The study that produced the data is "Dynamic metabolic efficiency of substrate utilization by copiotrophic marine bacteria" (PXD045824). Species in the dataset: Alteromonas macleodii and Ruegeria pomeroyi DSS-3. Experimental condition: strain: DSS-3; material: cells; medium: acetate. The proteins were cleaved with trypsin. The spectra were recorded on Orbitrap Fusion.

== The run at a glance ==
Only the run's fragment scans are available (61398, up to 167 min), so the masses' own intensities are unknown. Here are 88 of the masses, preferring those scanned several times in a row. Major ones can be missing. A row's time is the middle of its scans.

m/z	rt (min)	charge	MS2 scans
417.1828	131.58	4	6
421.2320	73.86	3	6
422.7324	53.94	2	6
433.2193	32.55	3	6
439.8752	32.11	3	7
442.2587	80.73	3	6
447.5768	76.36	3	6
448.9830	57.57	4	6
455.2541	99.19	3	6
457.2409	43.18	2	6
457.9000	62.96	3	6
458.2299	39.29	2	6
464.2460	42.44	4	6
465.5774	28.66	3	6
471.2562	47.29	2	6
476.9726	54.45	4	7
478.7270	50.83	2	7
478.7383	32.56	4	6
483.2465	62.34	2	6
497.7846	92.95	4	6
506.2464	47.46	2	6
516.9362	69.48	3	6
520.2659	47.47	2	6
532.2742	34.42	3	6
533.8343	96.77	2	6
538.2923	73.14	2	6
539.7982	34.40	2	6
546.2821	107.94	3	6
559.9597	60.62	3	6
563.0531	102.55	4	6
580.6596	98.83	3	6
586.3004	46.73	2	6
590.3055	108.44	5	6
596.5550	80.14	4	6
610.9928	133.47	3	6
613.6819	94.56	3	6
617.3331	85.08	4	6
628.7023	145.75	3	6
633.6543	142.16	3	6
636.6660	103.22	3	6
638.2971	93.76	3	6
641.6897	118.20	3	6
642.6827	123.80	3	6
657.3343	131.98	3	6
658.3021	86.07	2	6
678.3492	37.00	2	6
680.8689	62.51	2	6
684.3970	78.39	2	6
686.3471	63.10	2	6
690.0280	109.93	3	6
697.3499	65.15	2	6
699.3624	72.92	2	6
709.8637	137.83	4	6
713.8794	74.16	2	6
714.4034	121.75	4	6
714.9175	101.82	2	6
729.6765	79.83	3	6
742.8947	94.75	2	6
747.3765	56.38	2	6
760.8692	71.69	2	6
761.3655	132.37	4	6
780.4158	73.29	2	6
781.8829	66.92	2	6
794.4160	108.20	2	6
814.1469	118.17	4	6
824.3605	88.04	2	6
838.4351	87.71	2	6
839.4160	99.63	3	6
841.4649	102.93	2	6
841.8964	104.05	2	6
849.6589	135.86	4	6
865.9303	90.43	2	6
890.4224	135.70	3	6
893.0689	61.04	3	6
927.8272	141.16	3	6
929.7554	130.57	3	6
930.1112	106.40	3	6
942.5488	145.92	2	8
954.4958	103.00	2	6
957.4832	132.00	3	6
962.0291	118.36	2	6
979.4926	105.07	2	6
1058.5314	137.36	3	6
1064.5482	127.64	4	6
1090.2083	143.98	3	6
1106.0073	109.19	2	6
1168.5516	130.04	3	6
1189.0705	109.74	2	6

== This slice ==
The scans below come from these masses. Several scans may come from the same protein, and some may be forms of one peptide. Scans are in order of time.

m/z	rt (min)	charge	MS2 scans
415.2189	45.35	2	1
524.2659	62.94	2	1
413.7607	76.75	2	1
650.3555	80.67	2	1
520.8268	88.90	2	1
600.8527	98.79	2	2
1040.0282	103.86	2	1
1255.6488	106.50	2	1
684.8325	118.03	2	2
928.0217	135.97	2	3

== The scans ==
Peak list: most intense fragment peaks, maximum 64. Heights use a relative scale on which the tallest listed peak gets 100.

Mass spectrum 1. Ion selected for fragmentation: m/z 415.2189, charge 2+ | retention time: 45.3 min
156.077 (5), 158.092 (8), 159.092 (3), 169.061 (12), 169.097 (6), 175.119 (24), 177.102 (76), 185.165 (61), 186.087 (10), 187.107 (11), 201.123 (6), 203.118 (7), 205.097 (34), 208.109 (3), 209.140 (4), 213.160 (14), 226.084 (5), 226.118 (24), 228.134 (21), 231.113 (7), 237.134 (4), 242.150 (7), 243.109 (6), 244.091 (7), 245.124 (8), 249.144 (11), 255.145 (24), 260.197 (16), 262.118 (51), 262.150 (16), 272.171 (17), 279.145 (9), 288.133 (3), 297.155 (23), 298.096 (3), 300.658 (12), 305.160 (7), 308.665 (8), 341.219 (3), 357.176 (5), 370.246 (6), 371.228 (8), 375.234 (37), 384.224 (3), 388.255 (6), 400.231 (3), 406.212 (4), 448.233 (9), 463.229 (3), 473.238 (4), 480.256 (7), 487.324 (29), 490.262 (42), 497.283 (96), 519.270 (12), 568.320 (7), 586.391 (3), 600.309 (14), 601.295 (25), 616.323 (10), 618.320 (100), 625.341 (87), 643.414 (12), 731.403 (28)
Assignments: y1 +R 175.119, y2 +P 272.171, y3 +Q 400.231, y4 +P 497.283, y4++ 249.144, y5 +A 568.320, y6 +G 625.341, b2 +GF 205.097, b3 +G 262.118, y1-NH3 158.092, y2-NH3 255.145, y4-NH3 480.256, a2 177.102, prec-H2O++ 406.212, internal GAP 226.118, internal APQ 297.155
Putative IDs:
  GFGAPQPR, 99%
Source protein: Periplasmic serine protease, DO/DeqQ family (SPO0514, Q5LW29)
Apparently also in the isolation window: ANGVVQIK/2 at m/z 414.75, with b2 186.087, b3 243.109, y2 260.197, y3 388.255, y4 487.324, y5 586.391, y6 643.414

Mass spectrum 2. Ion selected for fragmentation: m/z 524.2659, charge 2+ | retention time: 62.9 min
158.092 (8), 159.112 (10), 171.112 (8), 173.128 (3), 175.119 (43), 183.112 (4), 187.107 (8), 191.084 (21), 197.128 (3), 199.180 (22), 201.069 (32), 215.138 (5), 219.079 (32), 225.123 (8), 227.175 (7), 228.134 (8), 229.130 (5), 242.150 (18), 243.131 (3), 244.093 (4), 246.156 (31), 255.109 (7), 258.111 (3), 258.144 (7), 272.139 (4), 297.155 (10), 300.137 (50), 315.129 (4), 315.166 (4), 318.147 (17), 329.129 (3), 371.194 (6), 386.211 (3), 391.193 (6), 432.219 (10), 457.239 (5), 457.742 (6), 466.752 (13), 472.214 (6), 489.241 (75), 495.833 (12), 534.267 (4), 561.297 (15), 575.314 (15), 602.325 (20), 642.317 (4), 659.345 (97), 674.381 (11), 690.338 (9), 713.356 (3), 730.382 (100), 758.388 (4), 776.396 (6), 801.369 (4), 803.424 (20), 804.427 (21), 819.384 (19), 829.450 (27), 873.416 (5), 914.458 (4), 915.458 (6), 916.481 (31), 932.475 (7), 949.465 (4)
Assignments: y1 +R 175.119, y2 +A 246.156, y4 +GE 432.219, y5 +G 489.241, y6 +I 602.325, y7 +G 659.345, y8 +A 730.382, y9 +V 829.450, y10 +S 916.481, b2 +MS 219.079, b3 +V 318.147, b10 873.416, y1-NH3 158.092, y2-NH3 229.130, y5-NH3 472.214, y7-NH3 642.317, y8-NH3 713.356, b2-H2O 201.069, b3-H2O 300.137, a2 191.084, internal SV-CO 159.112, internal VA 171.112, internal SV 187.107, internal VAG 228.134, internal GGE 244.093, internal SVA 258.144, internal GGEA 315.129, internal SVAG 315.166
Putative IDs:
  MSVAGIGGEAR, 99%
Source protein: Periplasmic serine protease, DO/DeqQ family (SPO0514, Q5LW29)
Apparently also in the isolation window: LQEIGISER/2 at m/z 522.79, with b2 242.150, b3 371.194, y3 391.193, y5 561.297, y6 674.381, y7 803.424

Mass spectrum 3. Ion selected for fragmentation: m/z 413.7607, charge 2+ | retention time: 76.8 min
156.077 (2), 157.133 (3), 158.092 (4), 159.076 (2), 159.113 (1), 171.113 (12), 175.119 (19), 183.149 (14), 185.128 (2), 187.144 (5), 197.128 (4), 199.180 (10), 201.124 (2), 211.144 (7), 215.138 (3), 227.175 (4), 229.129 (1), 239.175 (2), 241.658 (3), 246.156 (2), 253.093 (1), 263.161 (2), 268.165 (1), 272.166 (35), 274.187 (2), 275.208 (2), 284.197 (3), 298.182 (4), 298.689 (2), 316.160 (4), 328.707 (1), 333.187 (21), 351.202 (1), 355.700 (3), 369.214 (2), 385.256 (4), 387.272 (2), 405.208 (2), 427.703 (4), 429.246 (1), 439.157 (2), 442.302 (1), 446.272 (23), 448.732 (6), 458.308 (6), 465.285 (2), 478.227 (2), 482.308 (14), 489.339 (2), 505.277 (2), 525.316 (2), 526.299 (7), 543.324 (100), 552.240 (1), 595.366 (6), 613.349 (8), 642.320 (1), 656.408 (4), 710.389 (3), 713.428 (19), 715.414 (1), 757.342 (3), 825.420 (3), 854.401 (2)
Assignments: y1 +R 175.119, y2 +A 246.156, y3 +S 333.187, y4 +L 446.272, y5 +P 543.324, y5++ 272.166, y6 +L 656.408, y6++ 328.707, y7 +G 713.428, b2 +LG 171.113, b3 +L 284.197, y1-NH3 158.092, y2-NH3 229.129, y3-NH3 316.160, y4-NH3 429.246, y5-H2O 525.316, y5-NH3 526.299, y5-H2O++ 263.161, internal SA 159.076, internal LP-CO 183.149, internal LS 201.124, internal LP 211.144, internal GLP 268.165, internal PLSA 369.214
Putative IDs:
  LGLPLSAR, 99%
Source protein: Periplasmic serine protease, DO/DeqQ family (SPO0514, Q5LW29)
Apparently also in the isolation window: ILLADDHALVR/3 at m/z 412.57, with b2 227.175, y2 274.187, y3 387.272, y4 458.308, y5 595.366, y6 710.389, y7 825.420

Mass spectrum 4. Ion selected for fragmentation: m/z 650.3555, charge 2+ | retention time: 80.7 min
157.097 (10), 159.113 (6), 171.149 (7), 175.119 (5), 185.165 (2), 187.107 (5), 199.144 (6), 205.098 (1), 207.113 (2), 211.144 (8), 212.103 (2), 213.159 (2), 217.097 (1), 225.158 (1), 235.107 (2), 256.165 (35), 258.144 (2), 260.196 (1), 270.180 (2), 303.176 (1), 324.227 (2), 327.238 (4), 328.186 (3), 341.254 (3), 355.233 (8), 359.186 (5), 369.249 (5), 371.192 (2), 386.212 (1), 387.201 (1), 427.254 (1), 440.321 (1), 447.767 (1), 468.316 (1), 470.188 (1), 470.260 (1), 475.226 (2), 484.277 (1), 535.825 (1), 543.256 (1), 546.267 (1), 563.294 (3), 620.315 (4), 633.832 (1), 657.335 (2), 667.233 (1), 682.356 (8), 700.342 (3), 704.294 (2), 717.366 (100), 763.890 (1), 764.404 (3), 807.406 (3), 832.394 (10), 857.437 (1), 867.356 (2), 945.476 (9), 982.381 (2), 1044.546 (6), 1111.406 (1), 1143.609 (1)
Assignments: y1 +R 175.119, y3 +GA 303.176, y5 +PY 563.294, y6 +G 620.315, y7 +P 717.366, y7++ 359.186, y8 +D 832.394, y9 +L 945.476, y10 +V 1044.546, y11 +V 1143.609, b2 +GV 157.097, b3 +V 256.165, b4 +V 355.233, b5 +L 468.316, y5-NH3 546.267, y7-NH3 700.342, a4 327.238, a5 440.321, internal VV-CO 171.149, internal VL-CO 185.165, internal VV 199.144, internal VL 213.159, internal VLD 328.186, internal VVLD 427.254, internal PGPYGA 543.256
Putative IDs:
  GVVVLDPGPYGAR, 99%
Source protein: Periplasmic serine protease, DO/DeqQ family (SPO0514, Q5LW29)

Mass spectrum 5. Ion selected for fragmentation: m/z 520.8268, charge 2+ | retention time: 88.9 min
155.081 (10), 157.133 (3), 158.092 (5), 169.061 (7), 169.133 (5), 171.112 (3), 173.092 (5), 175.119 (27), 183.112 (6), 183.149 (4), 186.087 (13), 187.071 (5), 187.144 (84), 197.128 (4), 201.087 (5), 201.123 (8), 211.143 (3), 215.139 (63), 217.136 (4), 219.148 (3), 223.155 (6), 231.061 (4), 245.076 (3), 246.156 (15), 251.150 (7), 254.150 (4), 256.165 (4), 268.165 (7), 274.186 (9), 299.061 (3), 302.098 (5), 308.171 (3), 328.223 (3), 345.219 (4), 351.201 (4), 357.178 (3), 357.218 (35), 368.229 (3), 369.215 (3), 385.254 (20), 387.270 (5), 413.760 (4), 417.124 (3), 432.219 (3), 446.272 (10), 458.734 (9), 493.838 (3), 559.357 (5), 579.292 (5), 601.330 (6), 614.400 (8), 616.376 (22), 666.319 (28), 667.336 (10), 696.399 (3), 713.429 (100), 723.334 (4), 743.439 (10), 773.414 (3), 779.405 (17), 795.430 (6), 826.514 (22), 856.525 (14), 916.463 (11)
Assignments: y1 +R 175.119, y2 +A 246.156, y4 +TV 446.272, y5 +L 559.357, y6 +G 616.376, y7 +P 713.429, y7++ 357.218, y8 +L 826.514, y8++ 413.760, b2 +TI 215.139, b3 +L 328.223, y1-NH3 158.092, y7-NH3 696.399, b2-H2O 197.128, a2 187.144, internal PG 155.081, internal GL 171.112, internal TV-H2O 183.112, internal LP-CO 183.149, internal TV 201.123, internal LP 211.143, internal LPG 268.165, internal PGLT 369.215
Putative IDs:
  TILPGLTVAR, 99%
Source protein: Periplasmic serine protease, DO/DeqQ family (SPO0514, Q5LW29)
Apparently also in the isolation window: IDDEGLHISFGEAR/3 at m/z 520.25, with y4 432.219, y5 579.292, y6 666.319, y7 779.405, y8 916.463

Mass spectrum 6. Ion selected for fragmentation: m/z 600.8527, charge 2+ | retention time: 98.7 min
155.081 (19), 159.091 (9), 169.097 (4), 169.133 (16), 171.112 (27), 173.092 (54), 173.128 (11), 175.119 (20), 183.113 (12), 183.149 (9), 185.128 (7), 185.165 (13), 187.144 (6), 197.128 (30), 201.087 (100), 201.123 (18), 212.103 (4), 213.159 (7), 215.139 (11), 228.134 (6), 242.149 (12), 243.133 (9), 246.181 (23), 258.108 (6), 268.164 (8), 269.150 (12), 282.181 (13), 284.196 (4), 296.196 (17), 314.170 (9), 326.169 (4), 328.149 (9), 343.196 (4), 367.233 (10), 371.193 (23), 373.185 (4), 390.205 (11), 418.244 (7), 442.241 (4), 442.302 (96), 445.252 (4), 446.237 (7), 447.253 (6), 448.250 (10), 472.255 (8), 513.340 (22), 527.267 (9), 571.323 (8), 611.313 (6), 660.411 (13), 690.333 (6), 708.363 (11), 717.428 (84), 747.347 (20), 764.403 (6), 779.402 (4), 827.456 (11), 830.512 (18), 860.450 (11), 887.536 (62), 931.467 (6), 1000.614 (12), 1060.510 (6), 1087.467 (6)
Assignments: y2 +VK 246.181, y4 +PV 442.302, y5 +A 513.340, y6 +F 660.411, y7 +G 717.428, y8 +L 830.512, y9 +G 887.536, y10 +I 1000.614, b2 +AE 201.087, b3 +I 314.170, b4 +G 371.193, a2 173.092, a4 343.196, internal AP 169.097, internal PV-CO 169.133, internal IG 171.112, internal PV 197.128, internal EI-CO 215.139, internal GLG 228.134, internal EI 243.133, internal APV 268.164, internal IGL 284.196, internal PVV 296.196, internal APVV 367.233, internal GFAP 373.185
Putative IDs:
  AEIGLGFAPVVK, 99%
Source protein: Periplasmic serine protease, DO/DeqQ family (SPO0514, Q5LW29)
Apparently also in the isolation window: VTVLEAEEALGYHASGR/3 at m/z 601.31, with y1 175.119, b2 201.123, y5 527.267, y6 690.333, y7 747.347, y9 931.467, y10 1060.510

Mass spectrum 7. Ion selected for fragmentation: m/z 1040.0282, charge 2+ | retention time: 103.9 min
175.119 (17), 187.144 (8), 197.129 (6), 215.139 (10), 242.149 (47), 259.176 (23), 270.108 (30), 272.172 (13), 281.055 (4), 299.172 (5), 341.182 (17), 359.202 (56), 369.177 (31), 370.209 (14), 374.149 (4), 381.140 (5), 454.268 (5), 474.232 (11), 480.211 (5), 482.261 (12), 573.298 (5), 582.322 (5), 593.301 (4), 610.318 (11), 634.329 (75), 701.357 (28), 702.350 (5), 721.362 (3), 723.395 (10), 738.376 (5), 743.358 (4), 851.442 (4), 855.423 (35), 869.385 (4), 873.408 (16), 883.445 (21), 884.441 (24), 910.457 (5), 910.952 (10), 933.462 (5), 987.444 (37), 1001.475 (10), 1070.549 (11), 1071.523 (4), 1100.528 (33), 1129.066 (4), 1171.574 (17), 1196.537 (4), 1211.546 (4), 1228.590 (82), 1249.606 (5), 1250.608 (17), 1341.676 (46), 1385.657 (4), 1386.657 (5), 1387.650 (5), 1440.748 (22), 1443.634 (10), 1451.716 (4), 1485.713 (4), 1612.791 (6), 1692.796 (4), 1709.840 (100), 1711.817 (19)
Assignments: y1 +R 175.119, y2 +P 272.172, y3 +S 359.202, y4 +D 474.232, y5 +V 573.298, y6 +Q 701.357, y8 +GD 873.408, y9 +N 987.444, y10 +I 1100.528, y11 +A 1171.574, y12 +G 1228.590, y13 +L 1341.676, y14 +V 1440.748, y16 +GD 1612.791, y17 +P 1709.840, y17++ 855.423, b3 +AGL 242.149, b4 +Q 370.209, b8 738.376, y17-NH3 1692.796, y18-H2O++ 910.457, y18-NH3++ 910.952, internal PGD 270.108, internal GLQ 299.172, internal PGDV 369.177, internal PGDVL 482.261
Putative IDs:
  AGLQPGDVLGAINGDQVDSPR, 99%
Source protein: Periplasmic serine protease, DO/DeqQ family (SPO0514, Q5LW29)

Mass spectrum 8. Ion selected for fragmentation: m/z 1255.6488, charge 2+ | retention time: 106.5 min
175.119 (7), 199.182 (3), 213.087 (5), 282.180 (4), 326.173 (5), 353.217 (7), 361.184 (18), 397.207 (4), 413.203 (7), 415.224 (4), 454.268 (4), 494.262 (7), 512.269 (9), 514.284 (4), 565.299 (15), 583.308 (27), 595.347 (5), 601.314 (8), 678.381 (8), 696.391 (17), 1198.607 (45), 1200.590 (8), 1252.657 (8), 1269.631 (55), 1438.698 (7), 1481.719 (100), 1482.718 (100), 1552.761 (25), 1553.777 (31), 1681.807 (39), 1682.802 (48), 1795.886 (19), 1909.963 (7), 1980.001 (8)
Assignments: y1 +R 175.119, y3 +GE 361.184, y11 1198.607, y12 +A 1269.631, y14 +PD 1481.719, y15 +A 1552.761, y16 +E 1681.807, b6 601.314, b2-H2O 213.087, b3-H2O 326.173, b4-H2O 413.203, b5-H2O 512.269, b6-H2O 583.308, b7-H2O 696.391, y14 M+1 1482.718, y15 M+1 1553.777, y16 M+1 1682.802
Putative IDs:
  ETLSVALIEAPDAPPAQETTLGER isolated at M+2, 90%
Source protein: Periplasmic serine protease, DO/DeqQ family (SPO0514, Q5LW29)

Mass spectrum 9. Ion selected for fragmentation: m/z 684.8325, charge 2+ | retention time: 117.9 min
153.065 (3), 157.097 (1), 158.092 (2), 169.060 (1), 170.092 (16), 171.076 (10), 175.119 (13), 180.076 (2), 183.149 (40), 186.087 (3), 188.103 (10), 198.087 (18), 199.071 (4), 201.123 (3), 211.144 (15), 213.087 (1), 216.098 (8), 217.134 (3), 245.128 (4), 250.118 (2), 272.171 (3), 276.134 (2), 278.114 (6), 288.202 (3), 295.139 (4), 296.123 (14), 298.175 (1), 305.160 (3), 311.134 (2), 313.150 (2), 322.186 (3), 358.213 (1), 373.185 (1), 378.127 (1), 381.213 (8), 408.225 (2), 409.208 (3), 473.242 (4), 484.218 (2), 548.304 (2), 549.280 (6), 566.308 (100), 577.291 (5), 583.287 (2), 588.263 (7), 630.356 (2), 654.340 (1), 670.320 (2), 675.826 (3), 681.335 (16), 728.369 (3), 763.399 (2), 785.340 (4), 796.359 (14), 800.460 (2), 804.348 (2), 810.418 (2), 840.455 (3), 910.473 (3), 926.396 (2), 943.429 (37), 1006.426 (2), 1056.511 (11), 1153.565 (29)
Assignments: y1 +R 175.119, y2 +F 322.186, y4 +PF 566.308, y5 +D 681.335, y6 +D 796.359, y7 +F 943.429, y8 +I 1056.511, y9 +P 1153.565, y9++ 577.291, b2 +QS 216.098, b3 +P 313.150, y1-NH3 158.092, y2-NH3 305.160, y4-NH3 549.280, y7-NH3 926.396, b2-H2O 198.087, b2-NH3 199.071, b3-H2O 295.139, b3-NH3 296.123, b4-H2O 408.225, b4-NH3 409.208, b6-H2O 670.320, b7-H2O 785.340, a2 188.103, prec-H2O++ 675.826, internal PI-CO 183.149, internal PI 211.144, internal DP 213.087, internal PF-CO 217.134, internal PF 245.128, internal SPI 298.175, internal PIF 358.213, internal FDD 378.127, internal PIFD 473.242, internal PIFDD 588.263
Putative IDs:
  QSPIFDDPFFR, 99%
Source protein: Periplasmic serine protease, DO/DeqQ family (SPO0514, Q5LW29)
Apparently also in the isolation window: QPFQVAGVEGQFDVMATVK/3 at m/z 684.35, with b3 373.185, b7 728.369, y7 763.399, y8 910.473

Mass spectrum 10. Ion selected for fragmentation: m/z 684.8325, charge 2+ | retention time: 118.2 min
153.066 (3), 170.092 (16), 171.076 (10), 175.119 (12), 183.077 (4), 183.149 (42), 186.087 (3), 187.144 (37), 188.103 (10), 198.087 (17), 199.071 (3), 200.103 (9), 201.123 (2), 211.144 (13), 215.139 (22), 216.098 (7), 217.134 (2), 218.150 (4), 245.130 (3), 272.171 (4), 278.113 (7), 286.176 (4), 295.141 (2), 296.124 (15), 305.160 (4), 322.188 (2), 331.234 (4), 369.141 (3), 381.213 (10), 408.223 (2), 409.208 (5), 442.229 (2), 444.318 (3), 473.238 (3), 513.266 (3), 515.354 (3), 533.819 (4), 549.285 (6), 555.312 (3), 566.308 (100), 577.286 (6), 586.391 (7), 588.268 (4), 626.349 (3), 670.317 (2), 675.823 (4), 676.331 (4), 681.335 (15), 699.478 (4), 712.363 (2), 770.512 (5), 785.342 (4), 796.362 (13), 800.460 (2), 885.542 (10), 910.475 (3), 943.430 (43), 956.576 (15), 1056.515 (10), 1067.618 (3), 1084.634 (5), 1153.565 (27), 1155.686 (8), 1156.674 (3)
The same precursor as scan 9 and at about the same time. The peaks in common include that scan's y2, y4, y5, y6, y7, y8, y9 and y9++.
Assignments: y1 +R 175.119, y2 +F 322.188, y4 +PF 566.308, y5 +D 681.335, y6 +D 796.362, y7 +F 943.430, y8 +I 1056.515, y9 +P 1153.565, y9++ 577.286, b2 +QS 216.098, y2-NH3 305.160, y4-NH3 549.285, b2-H2O 198.087, b2-NH3 199.071, b3-H2O 295.141, b3-NH3 296.124, b4-H2O 408.223, b4-NH3 409.208, b6-H2O 670.317, b7-H2O 785.342, a2 188.103, prec-H2O++ 675.823, internal PI-CO 183.149, internal PI 211.144, internal PF-CO 217.134, internal PF 245.130, internal PIFD 473.238, internal PIFDD 588.268, prec-H2O++ M+1 676.331
Putative IDs:
  QSPIFDDPFFR, 99%
Source protein: Periplasmic serine protease, DO/DeqQ family (SPO0514, Q5LW29)
Apparently also in the isolation window: TLAQADALAALLAK/2 at m/z 685.40, with b2 215.139, y2 218.150, b3 286.176, y3 331.234, y4 444.318, y5 515.354, y6 586.391, y7 699.478, y8 770.512, y9 885.542, y10 956.576, y11 1084.634

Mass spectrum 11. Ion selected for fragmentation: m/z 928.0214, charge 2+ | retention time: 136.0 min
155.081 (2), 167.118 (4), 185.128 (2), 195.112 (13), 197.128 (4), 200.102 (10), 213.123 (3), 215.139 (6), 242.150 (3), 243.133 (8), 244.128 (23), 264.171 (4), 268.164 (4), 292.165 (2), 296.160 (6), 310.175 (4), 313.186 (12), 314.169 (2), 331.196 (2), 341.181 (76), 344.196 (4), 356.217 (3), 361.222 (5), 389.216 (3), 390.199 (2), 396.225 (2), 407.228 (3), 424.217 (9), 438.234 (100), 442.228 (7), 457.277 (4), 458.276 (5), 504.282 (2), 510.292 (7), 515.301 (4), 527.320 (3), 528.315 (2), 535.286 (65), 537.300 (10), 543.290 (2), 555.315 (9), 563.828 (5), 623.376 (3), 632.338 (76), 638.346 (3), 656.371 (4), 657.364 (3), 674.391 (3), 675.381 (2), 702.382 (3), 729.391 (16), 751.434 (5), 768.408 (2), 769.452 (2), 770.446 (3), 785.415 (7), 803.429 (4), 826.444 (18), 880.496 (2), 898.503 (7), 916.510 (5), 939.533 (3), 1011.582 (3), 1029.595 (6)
Assignments: y3 +PGA 244.128, y4 +P 341.181, y5 +P 438.234, y6 +P 535.286, y7 +P 632.338, y8 +P 729.391, y9 +P 826.444, y10 +L 939.533, b2 +EL 243.133, b3 +A 314.169, b4 +Q 442.228, b5 +L 555.315, b6 +F 702.382, b7 +T 803.429, b8 +I 916.510, b9 +L 1029.595, b3-H2O 296.160, b4-H2O 424.217, b5-H2O 537.300, b7-H2O 785.415, b8-H2O 898.503, b9-H2O 1011.582, a2 215.139, a5 527.320, internal PG 155.081, internal PP-CO 167.118, internal LA 185.128, internal PP 195.112, internal AQ 200.102, internal QL 242.150, internal PPP 292.165, internal LAQ 313.186, internal QLF 389.216, internal PPPPPG 543.290
Putative IDs:
  ELAQLFTILPPPPPPPGA, 99%
Source protein: Antifreeze protein, type I (SPO2988, Q5LP62)

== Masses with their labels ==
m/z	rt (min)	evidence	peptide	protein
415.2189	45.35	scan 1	GFGAPQPR	Periplasmic serine protease, DO/DeqQ family (Q5LW29)
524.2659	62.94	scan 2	MSVAGIGGEAR	Periplasmic serine protease, DO/DeqQ family (Q5LW29)
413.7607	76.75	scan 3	LGLPLSAR	Periplasmic serine protease, DO/DeqQ family (Q5LW29)
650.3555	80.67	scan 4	GVVVLDPGPYGAR	Periplasmic serine protease, DO/DeqQ family (Q5LW29)
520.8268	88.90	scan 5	TILPGLTVAR	Periplasmic serine protease, DO/DeqQ family (Q5LW29)
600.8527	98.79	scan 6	AEIGLGFAPVVK	Periplasmic serine protease, DO/DeqQ family (Q5LW29)
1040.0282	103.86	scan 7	AGLQPGDVLGAINGDQVDSPR	Periplasmic serine protease, DO/DeqQ family (Q5LW29)
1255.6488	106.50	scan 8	ETLSVALIEAPDAPPAQETTLGER isolated at M+2	Periplasmic serine protease, DO/DeqQ family (Q5LW29)
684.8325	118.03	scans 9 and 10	QSPIFDDPFFR	Periplasmic serine protease, DO/DeqQ family (Q5LW29)
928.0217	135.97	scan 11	ELAQLFTILPPPPPPPGA	Antifreeze protein, type I (Q5LP62)

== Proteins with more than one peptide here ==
- Scans 1, 2, 3, 4, 5, 6, 7, 8, 9 and 10: 9 peptides of Periplasmic serine protease, DO/DeqQ family (SPO0514, Q5LW29). These scans cover residues 28-39, 58-68, 73-80, 327-337, 347-380 and 389-430 of its 460 residues.